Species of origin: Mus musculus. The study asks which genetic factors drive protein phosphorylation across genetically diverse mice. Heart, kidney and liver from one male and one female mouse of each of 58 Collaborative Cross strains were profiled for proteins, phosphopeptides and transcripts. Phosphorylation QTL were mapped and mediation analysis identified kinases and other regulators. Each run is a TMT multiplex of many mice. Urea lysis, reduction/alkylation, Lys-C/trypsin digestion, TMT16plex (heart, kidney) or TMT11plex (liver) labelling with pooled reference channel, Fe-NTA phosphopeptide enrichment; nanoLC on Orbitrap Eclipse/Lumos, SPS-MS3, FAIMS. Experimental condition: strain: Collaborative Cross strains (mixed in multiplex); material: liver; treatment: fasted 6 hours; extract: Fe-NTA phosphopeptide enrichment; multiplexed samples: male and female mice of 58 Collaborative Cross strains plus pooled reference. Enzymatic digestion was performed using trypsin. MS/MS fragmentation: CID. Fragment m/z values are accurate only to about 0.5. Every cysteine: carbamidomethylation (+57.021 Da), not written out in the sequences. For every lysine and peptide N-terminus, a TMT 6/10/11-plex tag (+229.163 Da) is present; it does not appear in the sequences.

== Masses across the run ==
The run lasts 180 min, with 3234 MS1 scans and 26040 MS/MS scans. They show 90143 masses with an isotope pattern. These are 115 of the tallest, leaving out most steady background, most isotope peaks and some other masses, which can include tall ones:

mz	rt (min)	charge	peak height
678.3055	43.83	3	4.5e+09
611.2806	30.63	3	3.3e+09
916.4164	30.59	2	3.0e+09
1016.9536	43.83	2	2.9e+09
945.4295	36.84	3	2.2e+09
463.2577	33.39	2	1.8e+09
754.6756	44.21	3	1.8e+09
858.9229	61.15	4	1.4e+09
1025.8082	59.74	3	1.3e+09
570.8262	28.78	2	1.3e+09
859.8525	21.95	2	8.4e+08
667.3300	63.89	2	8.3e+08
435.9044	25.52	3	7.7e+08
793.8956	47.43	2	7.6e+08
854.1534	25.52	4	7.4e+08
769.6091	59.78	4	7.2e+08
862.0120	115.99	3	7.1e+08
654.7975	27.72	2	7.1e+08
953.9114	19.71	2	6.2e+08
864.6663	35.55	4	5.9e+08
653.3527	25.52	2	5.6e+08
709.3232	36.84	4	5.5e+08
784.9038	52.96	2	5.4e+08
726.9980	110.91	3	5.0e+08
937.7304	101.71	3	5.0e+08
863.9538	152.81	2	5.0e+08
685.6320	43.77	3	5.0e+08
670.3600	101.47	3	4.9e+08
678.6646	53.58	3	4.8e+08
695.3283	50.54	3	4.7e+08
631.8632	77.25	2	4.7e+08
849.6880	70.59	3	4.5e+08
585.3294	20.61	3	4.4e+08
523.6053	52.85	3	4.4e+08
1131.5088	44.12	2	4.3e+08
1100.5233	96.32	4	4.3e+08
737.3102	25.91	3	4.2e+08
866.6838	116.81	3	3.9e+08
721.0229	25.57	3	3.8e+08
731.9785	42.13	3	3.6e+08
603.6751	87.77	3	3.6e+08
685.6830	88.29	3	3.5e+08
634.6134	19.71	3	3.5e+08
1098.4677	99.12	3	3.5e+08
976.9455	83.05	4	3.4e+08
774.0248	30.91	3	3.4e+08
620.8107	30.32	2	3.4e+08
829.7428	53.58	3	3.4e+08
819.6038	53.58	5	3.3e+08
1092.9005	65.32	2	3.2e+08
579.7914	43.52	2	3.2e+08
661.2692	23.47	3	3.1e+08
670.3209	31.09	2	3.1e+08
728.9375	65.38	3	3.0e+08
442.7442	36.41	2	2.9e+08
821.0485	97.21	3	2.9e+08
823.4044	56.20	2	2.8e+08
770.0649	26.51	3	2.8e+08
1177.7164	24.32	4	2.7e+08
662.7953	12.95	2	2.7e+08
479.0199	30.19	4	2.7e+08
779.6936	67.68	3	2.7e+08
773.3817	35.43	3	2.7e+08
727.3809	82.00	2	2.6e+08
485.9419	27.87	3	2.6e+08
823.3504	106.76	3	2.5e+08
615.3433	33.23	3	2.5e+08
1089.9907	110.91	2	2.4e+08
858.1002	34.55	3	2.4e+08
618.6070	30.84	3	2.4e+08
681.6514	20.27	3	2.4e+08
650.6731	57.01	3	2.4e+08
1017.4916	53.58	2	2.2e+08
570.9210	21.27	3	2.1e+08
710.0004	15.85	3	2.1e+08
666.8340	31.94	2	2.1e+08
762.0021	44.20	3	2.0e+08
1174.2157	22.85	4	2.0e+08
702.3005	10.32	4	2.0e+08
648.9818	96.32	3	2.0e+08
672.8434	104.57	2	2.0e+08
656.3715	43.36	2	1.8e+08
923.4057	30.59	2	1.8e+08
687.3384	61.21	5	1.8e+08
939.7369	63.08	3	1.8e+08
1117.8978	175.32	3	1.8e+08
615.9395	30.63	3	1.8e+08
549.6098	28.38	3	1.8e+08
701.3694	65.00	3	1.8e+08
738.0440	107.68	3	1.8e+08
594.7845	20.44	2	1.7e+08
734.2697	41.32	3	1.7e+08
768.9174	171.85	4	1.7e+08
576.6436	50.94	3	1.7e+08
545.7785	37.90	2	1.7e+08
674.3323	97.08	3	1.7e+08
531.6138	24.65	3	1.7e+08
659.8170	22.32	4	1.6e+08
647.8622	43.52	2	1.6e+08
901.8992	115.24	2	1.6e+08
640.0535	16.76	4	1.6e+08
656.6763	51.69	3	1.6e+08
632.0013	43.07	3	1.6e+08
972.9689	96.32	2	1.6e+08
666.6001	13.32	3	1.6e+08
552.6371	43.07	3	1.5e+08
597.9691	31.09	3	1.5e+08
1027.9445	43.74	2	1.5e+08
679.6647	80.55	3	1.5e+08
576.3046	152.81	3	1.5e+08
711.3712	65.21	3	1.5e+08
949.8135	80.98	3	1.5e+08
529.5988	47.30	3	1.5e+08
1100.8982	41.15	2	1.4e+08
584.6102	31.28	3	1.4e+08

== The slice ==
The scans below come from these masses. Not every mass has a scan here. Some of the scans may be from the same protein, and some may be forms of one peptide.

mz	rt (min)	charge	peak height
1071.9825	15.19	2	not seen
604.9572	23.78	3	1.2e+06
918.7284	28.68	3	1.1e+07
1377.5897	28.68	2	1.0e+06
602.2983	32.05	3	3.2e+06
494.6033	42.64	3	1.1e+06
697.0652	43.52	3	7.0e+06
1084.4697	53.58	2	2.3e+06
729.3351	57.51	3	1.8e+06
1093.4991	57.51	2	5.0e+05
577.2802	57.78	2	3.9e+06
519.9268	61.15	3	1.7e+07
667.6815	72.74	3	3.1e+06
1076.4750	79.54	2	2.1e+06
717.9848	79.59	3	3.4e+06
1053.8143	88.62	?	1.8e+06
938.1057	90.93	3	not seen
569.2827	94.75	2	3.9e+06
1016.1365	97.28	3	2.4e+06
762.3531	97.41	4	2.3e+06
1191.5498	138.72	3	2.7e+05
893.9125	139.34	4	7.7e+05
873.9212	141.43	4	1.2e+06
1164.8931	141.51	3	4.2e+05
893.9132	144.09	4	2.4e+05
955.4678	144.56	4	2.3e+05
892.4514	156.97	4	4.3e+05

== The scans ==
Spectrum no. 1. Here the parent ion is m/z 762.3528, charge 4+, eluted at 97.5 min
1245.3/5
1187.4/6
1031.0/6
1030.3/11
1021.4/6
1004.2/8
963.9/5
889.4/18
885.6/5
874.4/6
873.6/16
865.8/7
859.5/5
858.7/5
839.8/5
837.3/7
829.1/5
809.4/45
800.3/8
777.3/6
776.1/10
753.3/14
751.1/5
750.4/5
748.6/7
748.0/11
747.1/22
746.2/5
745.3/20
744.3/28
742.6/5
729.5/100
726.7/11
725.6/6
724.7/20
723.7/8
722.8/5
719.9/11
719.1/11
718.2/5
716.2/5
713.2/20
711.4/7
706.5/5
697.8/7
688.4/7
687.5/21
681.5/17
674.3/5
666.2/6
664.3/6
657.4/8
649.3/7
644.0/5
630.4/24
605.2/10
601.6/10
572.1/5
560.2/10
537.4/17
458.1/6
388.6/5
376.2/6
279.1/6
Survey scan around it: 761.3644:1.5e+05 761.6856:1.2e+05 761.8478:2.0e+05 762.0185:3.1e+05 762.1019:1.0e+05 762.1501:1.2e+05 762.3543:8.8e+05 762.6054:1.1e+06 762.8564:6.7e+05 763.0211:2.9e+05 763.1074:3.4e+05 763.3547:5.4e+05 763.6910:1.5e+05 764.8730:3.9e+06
Sequence: DLFNGLDS(ph)EEENDGEEEVRPSK (prob. 0.99)
Protein: LysM and putative peptidoglycan-binding domain-containing protein 1 (Lysmd1, Q9D0E3)
Ion assignments: 809.4 [y12^2], 630.4 [y9^2], 889.4 [b6], 681.5 [y15^3], 537.4 [y7^2 or b8-98^2], 873.6 [y13^2 or b14-98^2], 719.1 [b4], 1030.3 [y16-98^2], 776.1 [b5], 605.2 [b3], 601.6 [y8^2 or b9-98^2], 560.2 [y3], 800.3 [y12-18^2], 458.1 [b2], 777.3 [b5+i], 376.2 [y1], 716.2 [y4]

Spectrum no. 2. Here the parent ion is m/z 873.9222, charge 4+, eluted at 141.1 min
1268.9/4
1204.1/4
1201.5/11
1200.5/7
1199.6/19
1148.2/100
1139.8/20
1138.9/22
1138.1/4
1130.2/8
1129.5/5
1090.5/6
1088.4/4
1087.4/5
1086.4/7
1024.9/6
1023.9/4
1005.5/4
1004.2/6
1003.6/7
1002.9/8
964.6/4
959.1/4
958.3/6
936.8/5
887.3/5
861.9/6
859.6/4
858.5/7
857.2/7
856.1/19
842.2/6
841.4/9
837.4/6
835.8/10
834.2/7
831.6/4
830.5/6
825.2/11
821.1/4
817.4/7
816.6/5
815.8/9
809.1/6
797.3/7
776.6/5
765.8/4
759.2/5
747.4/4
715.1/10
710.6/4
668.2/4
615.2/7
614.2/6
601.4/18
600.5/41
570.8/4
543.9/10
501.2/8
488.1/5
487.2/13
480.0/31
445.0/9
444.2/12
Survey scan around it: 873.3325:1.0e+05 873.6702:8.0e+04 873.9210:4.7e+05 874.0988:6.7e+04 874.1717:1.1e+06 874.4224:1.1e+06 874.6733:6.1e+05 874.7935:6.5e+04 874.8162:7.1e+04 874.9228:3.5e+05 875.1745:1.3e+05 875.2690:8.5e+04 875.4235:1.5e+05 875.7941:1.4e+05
Sequence: TVAISDAAQLPQDYCTTPGGTLFSTT(ph)PGGTR (prob. 0.75) / something unlisted (prob. 0.25)
Protein: Eukaryotic translation initiation factor 4E-binding protein 2 (Eif4ebp2, P70445), if the peptide is right
Ion assignments: 600.5 [b10^2], 480.0 [b8^2], 1199.6 [b10], 487.2 [y5], 444.2 [b7^2], 715.1 [y14^2], 543.9 [b9^2], 815.8 [y16^2], 501.2 [b3], 488.1 [y5+i], 668.2 [y6], 1204.1 [y22^2]

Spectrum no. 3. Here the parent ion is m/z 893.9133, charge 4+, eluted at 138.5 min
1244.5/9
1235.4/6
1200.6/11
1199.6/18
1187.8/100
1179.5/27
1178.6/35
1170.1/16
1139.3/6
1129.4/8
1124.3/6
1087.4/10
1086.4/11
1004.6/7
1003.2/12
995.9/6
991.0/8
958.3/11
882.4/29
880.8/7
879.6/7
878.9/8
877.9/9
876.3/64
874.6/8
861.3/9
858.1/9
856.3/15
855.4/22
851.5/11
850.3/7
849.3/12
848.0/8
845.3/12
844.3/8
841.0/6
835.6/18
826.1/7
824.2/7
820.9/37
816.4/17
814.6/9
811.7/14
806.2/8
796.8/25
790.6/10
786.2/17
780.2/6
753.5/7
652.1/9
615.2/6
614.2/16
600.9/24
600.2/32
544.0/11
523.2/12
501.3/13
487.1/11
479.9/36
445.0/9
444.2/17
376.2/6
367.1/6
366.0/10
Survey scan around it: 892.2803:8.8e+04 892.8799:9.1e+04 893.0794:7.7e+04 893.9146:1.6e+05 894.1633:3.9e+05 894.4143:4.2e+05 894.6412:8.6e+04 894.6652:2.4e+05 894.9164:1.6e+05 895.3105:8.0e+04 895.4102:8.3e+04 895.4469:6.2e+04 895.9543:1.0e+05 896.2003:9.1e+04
Sequence: TVAISDAAQLPQDYCTT(ph)PGGTLFSTT(ph)PGGTR (prob. 0.45) / TVAISDAAQLPQDYCT(ph)TPGGTLFSTT(ph)PGGTR (prob. 0.10) / TVAISDAAQLPQDYCTT(ph)PGGTLFST(ph)TPGGTR (prob. 0.05) / TVAISDAAQLPQDYCTT(ph)PGGTLFS(ph)TTPGGTR (prob. 0.05) / something unlisted (prob. 0.35)
Positional isomers that this scan does not fully resolve.
Protein: Eukaryotic translation initiation factor 4E-binding protein 2 (Eif4ebp2, P70445), if the peptide is right
Ion assignments for the first candidate: 1187.8 [y21^2], 479.9 [b8^2], 1178.6 [b20^2], 600.2 [b10^2], 1199.6 [b10], 816.4 [b6], 614.2 [b4], 501.3 [b3], 1003.2 [y9], 1086.4 [b9], 487.1 [y5], 958.3 [b8], 1200.6 [b10+i], 1087.4 [b9+i], 1129.4 [b20-98^2], 615.2 [b4+i]

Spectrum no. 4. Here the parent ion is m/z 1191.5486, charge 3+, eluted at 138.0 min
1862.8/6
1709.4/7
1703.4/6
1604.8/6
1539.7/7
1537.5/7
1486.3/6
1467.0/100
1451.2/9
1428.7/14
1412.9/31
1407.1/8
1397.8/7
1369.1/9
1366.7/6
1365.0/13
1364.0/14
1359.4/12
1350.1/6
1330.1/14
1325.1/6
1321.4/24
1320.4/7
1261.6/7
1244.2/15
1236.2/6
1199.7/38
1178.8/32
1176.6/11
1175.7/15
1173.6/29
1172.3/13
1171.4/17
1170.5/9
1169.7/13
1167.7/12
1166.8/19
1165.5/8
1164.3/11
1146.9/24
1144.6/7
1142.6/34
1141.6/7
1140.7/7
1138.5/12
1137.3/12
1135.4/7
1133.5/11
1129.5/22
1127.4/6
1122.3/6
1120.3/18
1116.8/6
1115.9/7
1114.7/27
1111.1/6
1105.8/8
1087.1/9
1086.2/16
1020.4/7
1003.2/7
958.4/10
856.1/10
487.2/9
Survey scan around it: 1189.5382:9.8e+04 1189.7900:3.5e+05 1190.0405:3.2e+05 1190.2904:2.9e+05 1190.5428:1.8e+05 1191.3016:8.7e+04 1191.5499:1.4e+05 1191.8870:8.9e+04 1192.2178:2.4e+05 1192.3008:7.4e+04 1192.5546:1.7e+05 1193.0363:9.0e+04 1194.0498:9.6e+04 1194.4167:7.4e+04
Sequence: TVAISDAAQLPQDYCTT(ph)PGGTLFSTT(ph)PGGTR (prob. 0.45) / TVAISDAAQLPQDYCTT(ph)PGGTLFS(ph)TTPGGTR (prob. 0.15) / TVAISDAAQLPQDYCT(ph)TPGGTLFSTT(ph)PGGTR (prob. 0.10) / TVAISDAAQLPQDYCTT(ph)PGGTLFST(ph)TPGGTR (prob. 0.10) / something unlisted (prob. 0.20)
Positional isomers that this scan does not fully resolve.
Protein: Eukaryotic translation initiation factor 4E-binding protein 2 (Eif4ebp2, P70445), if the peptide is right
Ion assignments for the first candidate: 1199.7 [b10], 1178.8 [b20^2], 1129.5 [b20-98^2], 1244.2 [y22^2], 1428.7 [y14], 1330.1 [y25-98^2], 1169.7 [b20-18^2], 1359.4 [b23^2], 958.4 [b8], 856.1 [y16^2], 487.2 [y5], 1539.7 [b13], 1350.1 [b23-18^2], 1862.8 [b15]

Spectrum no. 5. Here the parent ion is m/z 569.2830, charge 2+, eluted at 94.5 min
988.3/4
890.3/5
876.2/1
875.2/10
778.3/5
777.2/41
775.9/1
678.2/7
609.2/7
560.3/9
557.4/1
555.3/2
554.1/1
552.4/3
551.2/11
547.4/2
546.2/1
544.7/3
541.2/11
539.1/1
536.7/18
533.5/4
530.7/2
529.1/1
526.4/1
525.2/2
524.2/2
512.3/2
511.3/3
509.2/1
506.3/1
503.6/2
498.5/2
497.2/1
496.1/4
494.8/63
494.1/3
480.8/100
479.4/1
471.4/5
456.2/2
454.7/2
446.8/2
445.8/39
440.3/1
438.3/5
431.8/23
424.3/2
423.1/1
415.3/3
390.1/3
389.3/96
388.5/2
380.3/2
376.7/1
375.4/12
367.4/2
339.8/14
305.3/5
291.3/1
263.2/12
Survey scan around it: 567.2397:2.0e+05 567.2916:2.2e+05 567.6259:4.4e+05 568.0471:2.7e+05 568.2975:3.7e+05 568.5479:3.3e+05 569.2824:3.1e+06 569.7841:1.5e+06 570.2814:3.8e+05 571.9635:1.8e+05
Sequence: HELS(ph)VIM (prob. 0.50) / HELS(ph)VLM (prob. 0.50)
The I/L forms fit the peaks equally well.
Protein: Aquaporin-9 (Aqp9, Q9JJJ3)
Ion assignments for the first candidate: 389.3 [b5-98^2], 494.8 [b6^2], 777.2 [b5-98], 445.8 [b6-98^2], 339.8 [b4-98^2], 875.2 [b5], 560.3 [p-18^2], 678.2 [b4-98], 609.2 [b3], 890.3 [b6-98], 778.3 [b5-98+i], 496.1 [b2], 988.3 [b6], 876.2 [b5+i], 497.2 [b2+i]

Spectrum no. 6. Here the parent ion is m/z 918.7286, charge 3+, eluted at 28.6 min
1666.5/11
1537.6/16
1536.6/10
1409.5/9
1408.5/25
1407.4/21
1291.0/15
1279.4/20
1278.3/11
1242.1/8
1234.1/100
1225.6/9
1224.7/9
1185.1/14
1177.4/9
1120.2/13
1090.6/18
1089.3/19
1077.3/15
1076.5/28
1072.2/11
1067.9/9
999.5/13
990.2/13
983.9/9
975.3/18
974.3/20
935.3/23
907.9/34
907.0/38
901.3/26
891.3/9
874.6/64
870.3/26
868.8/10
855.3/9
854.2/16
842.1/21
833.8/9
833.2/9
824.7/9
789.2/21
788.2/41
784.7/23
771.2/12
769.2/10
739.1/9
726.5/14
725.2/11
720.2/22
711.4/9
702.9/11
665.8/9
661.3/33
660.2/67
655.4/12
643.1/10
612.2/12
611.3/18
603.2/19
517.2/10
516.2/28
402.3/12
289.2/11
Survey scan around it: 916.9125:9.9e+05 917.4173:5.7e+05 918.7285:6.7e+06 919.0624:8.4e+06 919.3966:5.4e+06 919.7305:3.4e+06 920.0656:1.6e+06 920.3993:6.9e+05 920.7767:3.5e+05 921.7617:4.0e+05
Sequence: NGPLNES(ph)QEEEEDGEQGSNLNR (prob. 0.99)
Protein: Serine/threonine-protein kinase TAO3 (Taok3, Q8BYC6)
Ion assignments: 660.2 [y6], 788.2 [y7], 661.3 [y6+i], 516.2 [y4], 1076.5 [b17^2], 870.3 [b14-98^2], 935.3 [b15-98^2], 784.7 [b12-98^2], 1407.4 [b10], 789.2 [y7+i], 974.3 [y9], 603.2 [y5], 1089.3 [y10], 611.3 [b4], 854.2 [b6], 1291.0 [b21^2], 402.3 [y3], 1278.3 [b9], 1072.2 [y18^2], 725.2 [b5], 1536.6 [b11], 517.2 [y4+i], 769.2 [b11^2], 833.2 [b12^2], 891.3 [b13^2], 1177.4 [y20^2 or b19^2], 855.3 [b6+i], 983.9 [b15^2], 739.1 [y13^2]

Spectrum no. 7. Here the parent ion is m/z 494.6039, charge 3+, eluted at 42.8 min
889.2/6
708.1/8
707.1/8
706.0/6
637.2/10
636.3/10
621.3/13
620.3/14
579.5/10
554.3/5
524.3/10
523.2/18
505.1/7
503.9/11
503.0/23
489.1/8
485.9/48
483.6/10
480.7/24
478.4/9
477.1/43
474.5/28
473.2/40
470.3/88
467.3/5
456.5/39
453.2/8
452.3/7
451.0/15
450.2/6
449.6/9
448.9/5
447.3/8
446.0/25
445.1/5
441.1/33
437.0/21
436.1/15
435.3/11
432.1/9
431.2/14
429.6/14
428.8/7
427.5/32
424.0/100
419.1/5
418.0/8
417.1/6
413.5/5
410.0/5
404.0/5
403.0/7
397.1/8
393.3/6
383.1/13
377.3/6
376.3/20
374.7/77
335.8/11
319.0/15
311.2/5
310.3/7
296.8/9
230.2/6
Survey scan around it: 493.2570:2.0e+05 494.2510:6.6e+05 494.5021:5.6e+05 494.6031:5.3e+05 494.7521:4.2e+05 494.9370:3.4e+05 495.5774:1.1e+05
Sequence: DQEDEIFK (prob. 0.45) / something unlisted (prob. 0.55)
Protein: LysM and putative peptidoglycan-binding domain-containing protein 1 (Lysmd1, Q9D0E3), if the peptide is right
Ion assignments: 424.0 [b5^2], 473.2 [b2], 441.1 [y5^2], 376.3 [y1], 523.2 [y2], 383.1 [y4^2], 636.3 [y3], 377.3 [y1+i]

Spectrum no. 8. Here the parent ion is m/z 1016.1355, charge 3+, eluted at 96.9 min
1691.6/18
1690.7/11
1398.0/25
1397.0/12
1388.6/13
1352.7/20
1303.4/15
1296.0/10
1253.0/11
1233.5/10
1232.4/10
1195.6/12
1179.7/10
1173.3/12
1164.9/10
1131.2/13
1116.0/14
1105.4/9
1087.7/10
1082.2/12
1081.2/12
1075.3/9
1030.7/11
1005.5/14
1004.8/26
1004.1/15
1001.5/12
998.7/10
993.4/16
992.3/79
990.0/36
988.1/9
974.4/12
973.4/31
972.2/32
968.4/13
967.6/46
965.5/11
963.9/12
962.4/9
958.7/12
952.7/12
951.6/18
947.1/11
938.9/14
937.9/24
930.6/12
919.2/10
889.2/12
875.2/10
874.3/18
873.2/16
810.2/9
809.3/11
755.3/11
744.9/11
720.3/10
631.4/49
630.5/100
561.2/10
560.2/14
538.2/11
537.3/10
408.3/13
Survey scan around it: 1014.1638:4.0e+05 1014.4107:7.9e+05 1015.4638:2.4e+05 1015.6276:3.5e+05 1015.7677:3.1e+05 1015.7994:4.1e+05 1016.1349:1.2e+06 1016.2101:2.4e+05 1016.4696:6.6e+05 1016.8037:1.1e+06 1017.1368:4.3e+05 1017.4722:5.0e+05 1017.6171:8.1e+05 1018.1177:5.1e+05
The same neutral mass as scan 1, in a different charge state. The peaks in common include that scan's y3, y9^2 and y12^2.
Sequence: DLFNGLDS(ph)EEENDGEEEVRPSK (prob. 0.99)
Protein: LysM and putative peptidoglycan-binding domain-containing protein 1 (Lysmd1, Q9D0E3)
Ion assignments: 630.5 [y9^2], 874.3 [y13^2 or b14-98^2], 560.2 [y3], 408.3 [y5^2], 744.9 [y11^2], 809.3 [y12^2], 1164.9 [y18^2], 537.3 [y7^2 or b8-98^2]

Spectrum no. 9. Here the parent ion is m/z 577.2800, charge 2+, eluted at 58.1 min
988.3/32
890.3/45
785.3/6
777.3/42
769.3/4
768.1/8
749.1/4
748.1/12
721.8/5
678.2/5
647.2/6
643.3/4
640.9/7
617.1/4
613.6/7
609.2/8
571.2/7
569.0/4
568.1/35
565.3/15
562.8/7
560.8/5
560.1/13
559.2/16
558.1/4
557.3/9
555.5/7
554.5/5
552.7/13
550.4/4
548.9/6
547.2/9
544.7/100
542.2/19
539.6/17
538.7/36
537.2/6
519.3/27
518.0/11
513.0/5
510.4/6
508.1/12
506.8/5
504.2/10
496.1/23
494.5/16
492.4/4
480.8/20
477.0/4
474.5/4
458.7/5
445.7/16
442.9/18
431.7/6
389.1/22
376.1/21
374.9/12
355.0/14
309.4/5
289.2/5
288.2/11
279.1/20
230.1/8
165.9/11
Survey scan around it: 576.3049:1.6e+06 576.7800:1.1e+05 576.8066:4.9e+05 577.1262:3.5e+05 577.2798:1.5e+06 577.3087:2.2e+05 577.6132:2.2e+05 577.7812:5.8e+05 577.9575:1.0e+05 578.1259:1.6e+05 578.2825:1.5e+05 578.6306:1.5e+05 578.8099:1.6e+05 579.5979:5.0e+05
Sequence: HELS(ph)VIM(ox) (prob. 0.45) / HELS(ph)VLM(ox) (prob. 0.45)
The I/L forms fit the peaks equally well.
Protein: Aquaporin-9 (Aqp9, Q9JJJ3)
Ion assignments for the first candidate: 544.7 [y4], 890.3 [b6-98], 777.3 [b5-98], 568.1 [p-18^2], 988.3 [b6], 496.1 [b2], 389.1 [b5-98^2 or b4^2], 279.1 [y2], 445.7 [b6-98^2], 165.9 [y1], 609.2 [b3], 678.2 [b4-98]

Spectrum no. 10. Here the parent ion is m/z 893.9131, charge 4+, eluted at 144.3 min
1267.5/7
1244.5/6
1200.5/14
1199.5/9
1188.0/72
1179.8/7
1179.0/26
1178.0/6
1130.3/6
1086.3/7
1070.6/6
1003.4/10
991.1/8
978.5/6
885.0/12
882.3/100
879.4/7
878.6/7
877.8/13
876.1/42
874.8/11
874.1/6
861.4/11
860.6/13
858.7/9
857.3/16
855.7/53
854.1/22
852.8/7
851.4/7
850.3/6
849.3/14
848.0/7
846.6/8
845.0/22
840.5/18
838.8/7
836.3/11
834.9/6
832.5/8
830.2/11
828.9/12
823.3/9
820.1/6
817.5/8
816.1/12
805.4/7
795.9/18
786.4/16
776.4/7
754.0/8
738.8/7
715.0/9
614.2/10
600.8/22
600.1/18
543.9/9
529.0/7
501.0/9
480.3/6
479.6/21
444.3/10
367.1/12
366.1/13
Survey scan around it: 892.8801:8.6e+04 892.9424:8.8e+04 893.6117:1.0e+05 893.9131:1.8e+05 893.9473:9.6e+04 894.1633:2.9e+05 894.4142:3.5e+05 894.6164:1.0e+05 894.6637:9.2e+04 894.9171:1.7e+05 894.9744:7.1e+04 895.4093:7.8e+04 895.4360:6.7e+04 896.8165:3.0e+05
Sequence: TVAISDAAQLPQDYCTT(ph)PGGTLFSTT(ph)PGGTR (prob. 0.40) / TVAISDAAQLPQDYCTT(ph)PGGTLFSTTPGGT(ph)R (prob. 0.05) / TVAISDAAQLPQDYCTT(ph)PGGTLFST(ph)TPGGTR (prob. 0.05) / TVAISDAAQLPQDYCTT(ph)PGGTLFS(ph)TTPGGTR (prob. 0.05) / something unlisted (prob. 0.45)
Positional isomers that this scan does not fully resolve.
Protein: Eukaryotic translation initiation factor 4E-binding protein 2 (Eif4ebp2, P70445), if the peptide is right
Ion assignments for the first candidate: 855.7 [y16^2], 1200.5 [y11-17], 614.2 [b4], 1003.4 [y9], 1199.5 [b10 or y11-18], 715.0 [y14^2], 805.4 [y15^2]

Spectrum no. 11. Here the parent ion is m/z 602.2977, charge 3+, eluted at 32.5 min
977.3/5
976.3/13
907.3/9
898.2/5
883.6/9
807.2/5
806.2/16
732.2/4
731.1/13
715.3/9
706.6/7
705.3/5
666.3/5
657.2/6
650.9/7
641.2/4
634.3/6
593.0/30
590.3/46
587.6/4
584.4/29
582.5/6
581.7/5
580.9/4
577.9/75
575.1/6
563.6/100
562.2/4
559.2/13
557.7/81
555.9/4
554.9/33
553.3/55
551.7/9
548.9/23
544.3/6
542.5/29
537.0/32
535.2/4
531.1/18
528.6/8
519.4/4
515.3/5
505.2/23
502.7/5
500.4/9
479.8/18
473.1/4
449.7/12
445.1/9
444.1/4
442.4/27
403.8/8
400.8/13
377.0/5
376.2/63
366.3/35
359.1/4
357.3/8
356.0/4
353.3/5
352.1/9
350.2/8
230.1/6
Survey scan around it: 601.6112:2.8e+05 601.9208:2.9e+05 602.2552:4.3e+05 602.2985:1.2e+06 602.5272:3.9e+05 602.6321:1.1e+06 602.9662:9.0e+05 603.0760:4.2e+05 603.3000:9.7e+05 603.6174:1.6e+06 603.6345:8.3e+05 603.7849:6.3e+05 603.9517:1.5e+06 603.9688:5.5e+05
Sequence: TLNM(ox)TTS(ph)PEEK (prob. 0.95)
Protein: GMP synthase [glutamine-hydrolyzing] (Gmps, Q3THK7)
Ion assignments: 376.2 [y1], 366.3 [y4^2], 505.2 [y2], 806.2 [b5], 976.3 [b7-98], 731.1 [y4], 400.8 [y5-98^2], 449.7 [y5^2], 715.3 [b10^2], 500.4 [y6^2], 907.3 [b6], 445.1 [b6-18^2], 403.8 [b5^2], 528.6 [b7-18^2], 650.9 [b9^2], 634.3 [y3], 575.1 [y8-98^2], 377.0 [y1+i], 705.3 [b4], 666.3 [b10-98^2], 977.3 [b7-98+i], 898.2 [y5], 807.2 [b5+i], 444.1 [b2], 732.2 [y4+i]

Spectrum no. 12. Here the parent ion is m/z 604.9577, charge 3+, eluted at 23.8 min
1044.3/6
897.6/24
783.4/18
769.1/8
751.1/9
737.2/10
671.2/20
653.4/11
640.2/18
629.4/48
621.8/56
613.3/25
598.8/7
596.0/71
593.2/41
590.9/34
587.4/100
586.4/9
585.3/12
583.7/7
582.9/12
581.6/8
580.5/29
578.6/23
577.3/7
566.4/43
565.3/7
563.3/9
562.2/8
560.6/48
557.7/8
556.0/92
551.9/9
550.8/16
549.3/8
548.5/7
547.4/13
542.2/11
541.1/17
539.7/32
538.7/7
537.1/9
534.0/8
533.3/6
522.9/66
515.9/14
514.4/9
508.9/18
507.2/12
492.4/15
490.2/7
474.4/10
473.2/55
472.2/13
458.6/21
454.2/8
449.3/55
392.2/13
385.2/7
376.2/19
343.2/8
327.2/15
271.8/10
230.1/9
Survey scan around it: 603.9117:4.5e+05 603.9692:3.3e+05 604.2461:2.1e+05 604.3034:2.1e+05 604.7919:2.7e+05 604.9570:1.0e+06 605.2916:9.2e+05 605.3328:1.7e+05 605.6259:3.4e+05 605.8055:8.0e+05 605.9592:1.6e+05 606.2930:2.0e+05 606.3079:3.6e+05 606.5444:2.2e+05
Sequence: HSEEANFES(ph)PK (prob. 0.99)
Protein: DNA-directed RNA polymerase I subunit RPA43 (Polr1f, Q78WZ7)
Ion assignments: 587.4 [b8^2], 522.9 [b7^2], 621.8 [b9-98^2], 449.3 [b6^2], 473.2 [y2], 458.6 [y5^2], 376.2 [y1], 640.2 [y3], 783.4 [b5], 515.9 [y6^2], 392.2 [b5^2], 271.8 [y3-98^2], 474.4 [y2+i], 454.2 [b2], 769.1 [y4], 565.3 [b3-18], 385.2 [y4^2], 1044.3 [b7]

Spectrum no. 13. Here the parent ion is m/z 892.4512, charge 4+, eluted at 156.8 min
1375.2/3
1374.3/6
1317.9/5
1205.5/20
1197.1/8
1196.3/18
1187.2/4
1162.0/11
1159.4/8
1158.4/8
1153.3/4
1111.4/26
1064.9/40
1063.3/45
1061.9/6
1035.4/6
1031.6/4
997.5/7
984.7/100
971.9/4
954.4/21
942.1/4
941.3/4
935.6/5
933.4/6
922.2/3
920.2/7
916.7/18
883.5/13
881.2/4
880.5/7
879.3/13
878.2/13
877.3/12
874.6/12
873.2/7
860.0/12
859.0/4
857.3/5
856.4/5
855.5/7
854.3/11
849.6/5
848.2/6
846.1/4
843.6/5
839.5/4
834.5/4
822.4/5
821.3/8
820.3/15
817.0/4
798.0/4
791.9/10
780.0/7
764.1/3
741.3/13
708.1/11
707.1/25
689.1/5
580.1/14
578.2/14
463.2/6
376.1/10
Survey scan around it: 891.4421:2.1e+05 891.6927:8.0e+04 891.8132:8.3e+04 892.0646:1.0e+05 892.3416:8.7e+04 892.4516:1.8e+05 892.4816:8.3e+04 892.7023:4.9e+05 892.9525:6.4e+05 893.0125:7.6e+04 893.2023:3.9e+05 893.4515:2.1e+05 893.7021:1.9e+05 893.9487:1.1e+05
Sequence: NS(ph)PMAQTPPCHLPNIPGVTSPGALIEDSK (prob. 0.55) / NSPMAQT(ph)PPCHLPNIPGVTSPGALIEDSK (prob. 0.45)
Positional isomers that this scan does not fully resolve.
Protein: Eukaryotic translation initiation factor 4E-binding protein 2 (Eif4ebp2, P70445)
Ion assignments for the first candidate: 984.7 [b15^2], 1111.4 [b18^2], 707.1 [y4], 1205.5 [b20^2 or a9], 820.3 [y5], 580.1 [a3], 578.2 [y3], 877.3 [y23^3], 1162.0 [b19^2], 708.1 [y4+i], 376.1 [y1], 1158.4 [y9], 821.3 [y5+i], 463.2 [y2], 1374.3 [b24^2], 933.4 [y6], 935.6 [b15-98^2], 941.3 [b7-98]

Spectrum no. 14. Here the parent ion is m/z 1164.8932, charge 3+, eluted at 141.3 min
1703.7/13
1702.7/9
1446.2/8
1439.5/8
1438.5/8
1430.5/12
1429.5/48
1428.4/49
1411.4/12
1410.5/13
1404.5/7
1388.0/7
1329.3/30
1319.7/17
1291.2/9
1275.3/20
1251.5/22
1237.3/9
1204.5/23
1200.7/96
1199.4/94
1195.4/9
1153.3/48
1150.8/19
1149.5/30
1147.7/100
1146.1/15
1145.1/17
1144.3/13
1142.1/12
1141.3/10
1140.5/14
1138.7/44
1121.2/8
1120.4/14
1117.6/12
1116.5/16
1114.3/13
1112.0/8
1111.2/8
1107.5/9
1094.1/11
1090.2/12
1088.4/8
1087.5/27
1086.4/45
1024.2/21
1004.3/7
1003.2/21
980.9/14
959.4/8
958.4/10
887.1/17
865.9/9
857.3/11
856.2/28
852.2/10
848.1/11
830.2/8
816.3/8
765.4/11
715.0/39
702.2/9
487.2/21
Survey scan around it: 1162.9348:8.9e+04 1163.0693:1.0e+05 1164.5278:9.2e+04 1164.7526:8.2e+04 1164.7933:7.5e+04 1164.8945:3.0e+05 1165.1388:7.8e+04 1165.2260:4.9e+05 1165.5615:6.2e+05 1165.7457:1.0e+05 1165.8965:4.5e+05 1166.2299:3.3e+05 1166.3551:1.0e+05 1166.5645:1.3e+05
Sequence: TVAISDAAQLPQDYCTTPGGTLFSTT(ph)PGGTR (prob. 0.50) / TVAISDAAQLPQDYCTTPGGTLFS(ph)TTPGGTR (prob. 0.25) / TVAISDAAQLPQDYCTTPGGTLFST(ph)TPGGTR (prob. 0.10)
Positional isomers that this scan does not fully resolve.
Protein: Eukaryotic translation initiation factor 4E-binding protein 2 (Eif4ebp2, P70445)
Ion assignments for the first candidate: 1147.7 [y21^2], 1199.4 [b10], 1428.4 [y14], 1429.5 [y14+i], 1086.4 [b9], 1138.7 [b20^2], 715.0 [y14^2], 856.2 [y8], 1087.5 [b9+i], 487.2 [y5], 1003.2 [y9], 1116.5 [y10], 1410.5 [y14-18], 1117.6 [y10+i], 1411.4 [y14-18+i], 765.4 [y15^2], 857.3 [y8+i], 958.4 [b8], 1702.7 [b14], 816.3 [b6], 1004.3 [y9+i]

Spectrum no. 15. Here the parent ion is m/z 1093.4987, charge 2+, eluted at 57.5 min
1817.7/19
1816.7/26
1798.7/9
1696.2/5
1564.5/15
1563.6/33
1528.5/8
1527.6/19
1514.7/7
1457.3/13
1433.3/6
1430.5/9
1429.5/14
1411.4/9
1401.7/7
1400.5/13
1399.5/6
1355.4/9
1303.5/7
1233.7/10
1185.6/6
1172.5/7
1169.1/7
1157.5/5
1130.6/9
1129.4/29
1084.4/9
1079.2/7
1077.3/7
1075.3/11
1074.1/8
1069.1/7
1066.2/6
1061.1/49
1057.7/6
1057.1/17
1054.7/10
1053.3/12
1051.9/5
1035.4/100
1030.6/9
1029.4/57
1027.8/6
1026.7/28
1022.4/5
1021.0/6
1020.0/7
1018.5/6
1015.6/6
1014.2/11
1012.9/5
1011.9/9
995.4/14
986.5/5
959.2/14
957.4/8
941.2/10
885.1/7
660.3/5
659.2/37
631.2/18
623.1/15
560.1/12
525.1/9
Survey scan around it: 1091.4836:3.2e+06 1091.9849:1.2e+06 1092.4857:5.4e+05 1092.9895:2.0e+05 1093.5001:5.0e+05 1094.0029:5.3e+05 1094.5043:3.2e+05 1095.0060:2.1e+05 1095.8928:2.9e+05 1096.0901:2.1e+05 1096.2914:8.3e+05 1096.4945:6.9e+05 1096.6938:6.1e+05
Sequence: GESGVPEEDTGLYPSS(ph)PR (prob. 0.85) / GESGVPEEDTGLYPS(ph)SPR (prob. 0.15)
Positional isomers that this scan does not fully resolve.
Protein: LysM and putative peptidoglycan-binding domain-containing protein 1 (Lysmd1, Q9D0E3)
Ion assignments for the first candidate: 659.2 [b5], 1563.6 [b13], 1129.4 [b9], 1816.7 [b16-98], 1527.6 [y13], 1817.7 [b16-98+i], 631.2 [a5], 623.1 [y5], 1564.5 [b13+i], 959.2 [y9-98], 1429.5 [y13-98], 1400.5 [b12], 560.1 [b4], 1084.4 [p-18^2], 525.1 [y5-98], 1172.5 [y10], 1401.7 [b12+i], 660.3 [b5+i], 986.5 [a8]

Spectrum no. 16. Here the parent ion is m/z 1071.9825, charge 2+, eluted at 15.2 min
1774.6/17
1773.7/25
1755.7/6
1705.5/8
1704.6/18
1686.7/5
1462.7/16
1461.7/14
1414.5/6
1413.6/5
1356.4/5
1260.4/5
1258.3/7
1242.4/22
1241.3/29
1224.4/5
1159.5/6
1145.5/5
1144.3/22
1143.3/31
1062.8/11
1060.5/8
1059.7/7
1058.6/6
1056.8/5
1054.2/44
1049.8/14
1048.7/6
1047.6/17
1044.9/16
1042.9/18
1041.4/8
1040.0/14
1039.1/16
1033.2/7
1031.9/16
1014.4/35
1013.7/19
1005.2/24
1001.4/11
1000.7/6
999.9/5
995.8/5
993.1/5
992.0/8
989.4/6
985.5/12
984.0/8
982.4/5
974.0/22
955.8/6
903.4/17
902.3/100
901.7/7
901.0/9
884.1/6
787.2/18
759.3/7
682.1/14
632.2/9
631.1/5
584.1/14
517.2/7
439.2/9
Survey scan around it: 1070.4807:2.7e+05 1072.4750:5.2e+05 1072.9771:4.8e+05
Sequence: unassigned

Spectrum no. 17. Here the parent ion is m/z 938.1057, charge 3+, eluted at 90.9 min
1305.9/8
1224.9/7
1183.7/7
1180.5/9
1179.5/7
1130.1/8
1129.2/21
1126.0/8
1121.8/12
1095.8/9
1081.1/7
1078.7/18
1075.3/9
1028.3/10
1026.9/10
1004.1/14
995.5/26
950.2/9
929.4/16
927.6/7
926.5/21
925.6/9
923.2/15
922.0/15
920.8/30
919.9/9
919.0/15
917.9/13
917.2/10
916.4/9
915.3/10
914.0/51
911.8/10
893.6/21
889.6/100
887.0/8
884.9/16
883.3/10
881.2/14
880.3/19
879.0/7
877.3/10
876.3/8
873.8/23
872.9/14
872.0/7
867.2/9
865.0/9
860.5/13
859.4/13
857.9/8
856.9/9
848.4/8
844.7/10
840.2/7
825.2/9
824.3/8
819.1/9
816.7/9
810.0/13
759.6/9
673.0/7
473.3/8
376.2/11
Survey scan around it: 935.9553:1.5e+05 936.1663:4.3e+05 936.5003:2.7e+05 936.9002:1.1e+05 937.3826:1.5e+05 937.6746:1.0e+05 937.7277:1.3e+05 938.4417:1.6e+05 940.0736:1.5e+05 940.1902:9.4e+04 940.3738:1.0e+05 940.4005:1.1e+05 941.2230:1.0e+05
Sequence: no confident match

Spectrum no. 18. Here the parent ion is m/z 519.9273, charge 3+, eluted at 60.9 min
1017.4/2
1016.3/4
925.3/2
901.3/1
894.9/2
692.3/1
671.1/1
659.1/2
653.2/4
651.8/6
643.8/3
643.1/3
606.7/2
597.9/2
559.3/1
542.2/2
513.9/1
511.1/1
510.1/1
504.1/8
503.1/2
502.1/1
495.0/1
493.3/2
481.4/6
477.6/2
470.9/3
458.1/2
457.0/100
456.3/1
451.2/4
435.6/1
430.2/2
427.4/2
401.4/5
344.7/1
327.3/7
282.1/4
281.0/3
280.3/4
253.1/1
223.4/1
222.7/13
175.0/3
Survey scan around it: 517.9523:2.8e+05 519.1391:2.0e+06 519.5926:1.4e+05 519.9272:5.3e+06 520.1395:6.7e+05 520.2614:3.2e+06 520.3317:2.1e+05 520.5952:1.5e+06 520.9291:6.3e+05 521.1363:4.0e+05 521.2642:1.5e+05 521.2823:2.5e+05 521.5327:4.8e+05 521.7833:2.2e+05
Sequence: LSCS(ph)LEDLRR (prob. 0.65) / LS(ph)CSLEDLRR (prob. 0.35)
Positional isomers that this scan does not fully resolve.
Protein: Liprin-beta-2 (Ppfibp2, O35711)
Ion assignments for the first candidate: 222.7 [y3^2], 401.4 [y6^2], 280.3 [y4^2], 451.2 [b6-98^2], 643.8 [b9-98^2], 175.0 [y1]

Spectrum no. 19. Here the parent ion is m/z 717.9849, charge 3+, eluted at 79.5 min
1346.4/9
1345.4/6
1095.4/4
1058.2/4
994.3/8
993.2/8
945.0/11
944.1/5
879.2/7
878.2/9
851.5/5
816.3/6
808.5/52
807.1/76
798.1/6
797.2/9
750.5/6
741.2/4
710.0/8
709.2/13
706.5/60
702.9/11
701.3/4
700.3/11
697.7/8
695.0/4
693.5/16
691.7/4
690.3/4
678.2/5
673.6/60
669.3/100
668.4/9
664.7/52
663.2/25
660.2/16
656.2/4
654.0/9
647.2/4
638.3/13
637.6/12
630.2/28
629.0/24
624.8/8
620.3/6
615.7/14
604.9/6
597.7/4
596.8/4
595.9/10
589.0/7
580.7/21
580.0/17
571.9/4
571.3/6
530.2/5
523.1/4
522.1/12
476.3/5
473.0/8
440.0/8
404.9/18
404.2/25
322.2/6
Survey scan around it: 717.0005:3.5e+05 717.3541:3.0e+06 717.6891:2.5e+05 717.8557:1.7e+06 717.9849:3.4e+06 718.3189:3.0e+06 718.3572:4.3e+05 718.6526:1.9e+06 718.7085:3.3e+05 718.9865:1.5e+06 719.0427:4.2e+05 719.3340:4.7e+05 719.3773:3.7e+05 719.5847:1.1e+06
Sequence: TQS(ph)GNFNTDAPGMAEFR (prob. 0.85) / T(ph)QSGNFNTDAPGMAEFR (prob. 0.10)
Positional isomers that this scan does not fully resolve.
Protein: Liprin-beta-2 (Ppfibp2, O35711)
Ion assignments for the first candidate: 669.3 [y12-18^2], 807.1 [b13-18^2 or y7], 673.6 [b10^2], 664.7 [b10-18^2], 404.2 [y7^2], 629.0 [b9-18^2], 580.7 [b8^2], 637.6 [b9^2], 522.1 [y4], 595.9 [y11-18^2], 878.2 [y8], 797.2 [b5], 473.0 [b6^2], 624.8 [b10-98^2], 440.0 [y8^2], 589.0 [b9-98^2], 750.5 [b12^2], 1345.4 [b10], 604.9 [y11^2], 322.2 [y2], 571.3 [b8-18^2], 678.2 [y12^2], 851.5 [b14^2], 523.1 [y4+i]

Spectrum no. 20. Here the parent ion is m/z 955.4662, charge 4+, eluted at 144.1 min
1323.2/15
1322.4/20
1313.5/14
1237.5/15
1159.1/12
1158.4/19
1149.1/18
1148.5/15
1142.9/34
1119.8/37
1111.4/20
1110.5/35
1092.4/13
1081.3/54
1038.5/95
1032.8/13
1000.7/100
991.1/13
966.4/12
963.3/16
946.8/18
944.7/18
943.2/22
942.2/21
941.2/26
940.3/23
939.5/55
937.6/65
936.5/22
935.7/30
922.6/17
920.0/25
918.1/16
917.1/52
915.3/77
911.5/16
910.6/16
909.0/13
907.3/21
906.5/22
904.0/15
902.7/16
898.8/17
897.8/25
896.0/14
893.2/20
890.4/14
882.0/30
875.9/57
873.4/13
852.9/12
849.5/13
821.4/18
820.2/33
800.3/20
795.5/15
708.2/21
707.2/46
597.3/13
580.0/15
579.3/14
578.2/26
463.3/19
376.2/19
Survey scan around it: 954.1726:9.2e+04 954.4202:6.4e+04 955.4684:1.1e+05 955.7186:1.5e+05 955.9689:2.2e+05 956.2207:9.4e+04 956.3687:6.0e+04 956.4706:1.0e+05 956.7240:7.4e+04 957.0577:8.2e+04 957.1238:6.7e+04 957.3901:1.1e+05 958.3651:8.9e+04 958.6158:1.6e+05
Sequence: RNS(ph)PM(ox)AQT(ph)PPCHLPNIPGVTSPGALIEDSK (prob. 0.80) / RNS(ph)PM(ox)AQTPPCHLPNIPGVTS(ph)PGALIEDSK (prob. 0.05)
Positional isomers that this scan does not fully resolve.
Protein: Eukaryotic translation initiation factor 4E-binding protein 2 (Eif4ebp2, P70445)
Ion assignments for the first candidate: 1000.7 [b25^3], 937.6 [y25-98^3], 1081.3 [b27^3], 707.2 [y4], 1119.8 [b28^3], 1110.5 [b16^2 or b7], 820.2 [y5], 578.2 [y3], 708.2 [y4+i], 800.3 [y14^2], 893.2 [b5-18], 376.2 [y1], 463.3 [y2], 1158.4 [y9], 911.5 [b5], 904.0 [y23^3], 579.3 [y3+i], 597.3 [b8-98^2], 1092.4 [b7-18]

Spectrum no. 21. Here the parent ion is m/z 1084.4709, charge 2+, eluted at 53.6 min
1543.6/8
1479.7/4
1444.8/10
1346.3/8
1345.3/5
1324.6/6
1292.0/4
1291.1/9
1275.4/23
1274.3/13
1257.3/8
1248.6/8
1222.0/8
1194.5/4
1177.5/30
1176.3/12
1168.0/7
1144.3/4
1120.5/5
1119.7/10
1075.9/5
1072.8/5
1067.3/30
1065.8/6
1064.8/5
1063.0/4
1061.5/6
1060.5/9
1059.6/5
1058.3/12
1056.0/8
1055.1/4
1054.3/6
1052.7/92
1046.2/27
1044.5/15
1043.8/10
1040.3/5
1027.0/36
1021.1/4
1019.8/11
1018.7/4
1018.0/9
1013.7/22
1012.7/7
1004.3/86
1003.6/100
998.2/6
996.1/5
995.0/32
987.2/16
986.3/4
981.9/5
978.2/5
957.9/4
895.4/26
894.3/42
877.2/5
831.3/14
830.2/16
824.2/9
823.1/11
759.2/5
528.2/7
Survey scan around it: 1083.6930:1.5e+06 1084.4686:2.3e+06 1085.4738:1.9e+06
Sequence: TQS(ph)GNFNTDAPGM(ox)AEFR (prob. 0.65) / T(ph)QSGNFNTDAPGM(ox)AEFR (prob. 0.15) / TQSGNFNT(ph)DAPGM(ox)AEFR (prob. 0.10)
Positional isomers that this scan does not fully resolve.
Protein: Liprin-beta-2 (Ppfibp2, O35711)
Ion assignments for the first candidate: 894.3 [y8], 895.4 [y8+i], 1274.3 [b9], 1176.3 [b9-98], 1058.3 [b7], 823.1 [y7], 1257.3 [b9-17], 528.2 [b3-98], 1345.3 [b10], 877.2 [y8-17], 1040.3 [b7-18]

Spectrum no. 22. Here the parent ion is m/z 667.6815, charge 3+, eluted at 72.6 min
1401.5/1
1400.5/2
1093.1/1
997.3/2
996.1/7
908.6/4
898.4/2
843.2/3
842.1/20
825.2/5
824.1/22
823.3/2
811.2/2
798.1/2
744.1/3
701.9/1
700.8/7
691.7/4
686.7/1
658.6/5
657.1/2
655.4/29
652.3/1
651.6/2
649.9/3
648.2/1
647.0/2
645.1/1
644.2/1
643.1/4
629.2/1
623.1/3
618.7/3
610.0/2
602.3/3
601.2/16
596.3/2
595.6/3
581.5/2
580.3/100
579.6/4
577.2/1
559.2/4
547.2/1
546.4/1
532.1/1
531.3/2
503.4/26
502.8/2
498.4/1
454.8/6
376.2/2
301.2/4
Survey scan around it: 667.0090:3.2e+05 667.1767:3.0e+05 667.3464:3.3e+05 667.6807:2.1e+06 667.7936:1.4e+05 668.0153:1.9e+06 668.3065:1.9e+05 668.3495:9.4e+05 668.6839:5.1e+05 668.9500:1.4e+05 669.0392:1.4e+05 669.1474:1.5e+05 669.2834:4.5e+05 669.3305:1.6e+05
Sequence: CSS(ph)PTPGPPPLPQK (prob. 0.70) / CS(ph)SPTPGPPPLPQK (prob. 0.25)
Positional isomers that this scan does not fully resolve.
Protein: Liprin-beta-2 (Ppfibp2, O35711)
Ion assignments for the first candidate: 580.3 [y9^2], 503.4 [y7^2], 824.1 [b5-18], 842.1 [b5], 601.2 [y3], 996.1 [b7], 454.8 [y6^2], 825.2 [b5-18+i], 301.2 [y3^2], 643.1 [b4-98], 908.6 [y6], 691.7 [b11-18^2], 602.3 [y3+i], 843.2 [b5+i], 744.1 [b5-98], 811.2 [y5], 997.3 [b7+i], 1400.5 [b11], 1401.5 [b11+i], 644.2 [b4-98+i]

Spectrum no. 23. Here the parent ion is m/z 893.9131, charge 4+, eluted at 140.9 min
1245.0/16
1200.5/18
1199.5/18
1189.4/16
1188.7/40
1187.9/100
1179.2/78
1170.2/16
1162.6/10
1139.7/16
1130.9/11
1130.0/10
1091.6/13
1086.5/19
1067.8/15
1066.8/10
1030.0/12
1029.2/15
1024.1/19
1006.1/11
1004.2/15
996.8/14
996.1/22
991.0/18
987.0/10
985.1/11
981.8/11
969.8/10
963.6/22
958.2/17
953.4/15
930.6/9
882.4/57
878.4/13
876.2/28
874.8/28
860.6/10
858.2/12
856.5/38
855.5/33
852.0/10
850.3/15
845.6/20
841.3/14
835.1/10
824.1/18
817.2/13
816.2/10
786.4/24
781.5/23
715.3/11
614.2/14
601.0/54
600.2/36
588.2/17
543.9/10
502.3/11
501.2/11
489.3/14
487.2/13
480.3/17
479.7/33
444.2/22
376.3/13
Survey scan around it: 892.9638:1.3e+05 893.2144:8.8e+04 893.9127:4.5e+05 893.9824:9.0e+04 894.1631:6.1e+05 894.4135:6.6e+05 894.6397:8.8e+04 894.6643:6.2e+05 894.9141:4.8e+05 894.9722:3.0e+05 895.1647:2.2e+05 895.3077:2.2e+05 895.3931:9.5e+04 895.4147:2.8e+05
Sequence: TVAISDAAQLPQDYCTT(ph)PGGTLFS(ph)TTPGGTR (prob. 0.25) / TVAISDAAQLPQDYCTT(ph)PGGTLFST(ph)TPGGTR (prob. 0.25) / TVAISDAAQLPQDYCTT(ph)PGGTLFSTT(ph)PGGTR (prob. 0.20) / TVAISDAAQLPQDYCT(ph)TPGGTLFST(ph)TPGGTR (prob. 0.05) / something unlisted (prob. 0.25)
Positional isomers that this scan does not fully resolve.
Protein: Eukaryotic translation initiation factor 4E-binding protein 2 (Eif4ebp2, P70445), if the peptide is right
Ion assignments for the first candidate: 1187.9 [y21^2], 600.2 [b10^2], 479.7 [b8^2], 855.5 [y16^2], 1086.5 [b9], 1024.1 [b17-98^2], 1199.5 [b10 or y11-18], 588.2 [y6], 614.2 [b4], 487.2 [y5], 501.2 [b3]

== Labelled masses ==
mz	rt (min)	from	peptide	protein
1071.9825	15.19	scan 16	unassigned	-
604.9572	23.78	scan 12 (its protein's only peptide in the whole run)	HSEEANFES(ph)PK	Polr1f (rests on one peptide)
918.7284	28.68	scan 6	NGPLNES(ph)QEEEEDGEQGSNLNR	Taok3
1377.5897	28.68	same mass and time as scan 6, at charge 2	NGPLNES(ph)QEEEEDGEQGSNLNR	Taok3
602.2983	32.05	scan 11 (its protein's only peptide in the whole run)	TLNM(ox)TTS(ph)PEEK	Gmps (rests on one peptide)
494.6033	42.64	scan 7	DQEDEIFK (only a guess)	Lysmd1, if the peptide is right
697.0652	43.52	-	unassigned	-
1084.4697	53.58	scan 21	TQS(ph)GNFNTDAPGM(ox)AEFR (site uncertain)	Ppfibp2
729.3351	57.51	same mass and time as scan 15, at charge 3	GESGVPEEDTGLYPSS(ph)PR (site uncertain)	Lysmd1
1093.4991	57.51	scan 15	GESGVPEEDTGLYPSS(ph)PR (site uncertain)	Lysmd1
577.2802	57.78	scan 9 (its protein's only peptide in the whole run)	HELS(ph)VIM(ox) (I or L uncertain)	Aqp9 (rests on one peptide)
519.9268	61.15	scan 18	LSCS(ph)LEDLRR (site uncertain)	Ppfibp2
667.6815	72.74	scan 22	CSS(ph)PTPGPPPLPQK (site uncertain)	Ppfibp2
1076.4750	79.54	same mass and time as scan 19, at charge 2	TQS(ph)GNFNTDAPGMAEFR (site uncertain)	Ppfibp2
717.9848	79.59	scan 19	TQS(ph)GNFNTDAPGMAEFR (site uncertain)	Ppfibp2
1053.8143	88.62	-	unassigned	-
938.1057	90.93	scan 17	unassigned	-
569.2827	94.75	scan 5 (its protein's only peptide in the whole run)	HELS(ph)VIM (I or L uncertain)	Aqp9 (rests on one peptide)
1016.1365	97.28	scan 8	DLFNGLDS(ph)EEENDGEEEVRPSK	Lysmd1
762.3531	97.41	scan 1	DLFNGLDS(ph)EEENDGEEEVRPSK	Lysmd1
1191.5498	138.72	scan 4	TVAISDAAQLPQDYCTT(ph)PGGTLFSTT(ph)PGGTR (only a guess)	Eif4ebp2, if the peptide is right
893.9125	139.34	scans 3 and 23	TVAISDAAQLPQDYCTT(ph)PGGTLFSTT(ph)PGGTR (only a guess)	Eif4ebp2, if the peptide is right
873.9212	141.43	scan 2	TVAISDAAQLPQDYCTTPGGTLFSTT(ph)PGGTR (uncertain)	Eif4ebp2, if the peptide is right
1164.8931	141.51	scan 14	TVAISDAAQLPQDYCTTPGGTLFSTT(ph)PGGTR (site uncertain)	Eif4ebp2
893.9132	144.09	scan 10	TVAISDAAQLPQDYCTT(ph)PGGTLFSTT(ph)PGGTR (only a guess)	Eif4ebp2, if the peptide is right
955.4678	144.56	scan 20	RNS(ph)PM(ox)AQT(ph)PPCHLPNIPGVTSPGALIEDSK (site uncertain)	Eif4ebp2
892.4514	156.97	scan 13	NS(ph)PMAQTPPCHLPNIPGVTSPGALIEDSK (site uncertain)	Eif4ebp2

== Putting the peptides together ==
- Scans 1, 8 and 15: 2 peptides of LysM and putative peptidoglycan-binding domain-containing protein 1 (Lysmd1, Q9D0E3). These scans cover residues 92-113 and 178-195 of its 226 residues. Scan 7 may belong here too.
- Scans 13, 14 and 20: 3 peptides of Eukaryotic translation initiation factor 4E-binding protein 2 (Eif4ebp2, P70445). These scans cover residues 21-51 and 63-92 of its 120 residues. Scans 2, 3, 4, 10 and 23 may belong here too.
- Scans 18, 19, 21 and 22: 3 peptides of Liprin-beta-2 (Ppfibp2, O35711). These scans cover residues 360-373, 383-392 and 516-532 of its 882 residues.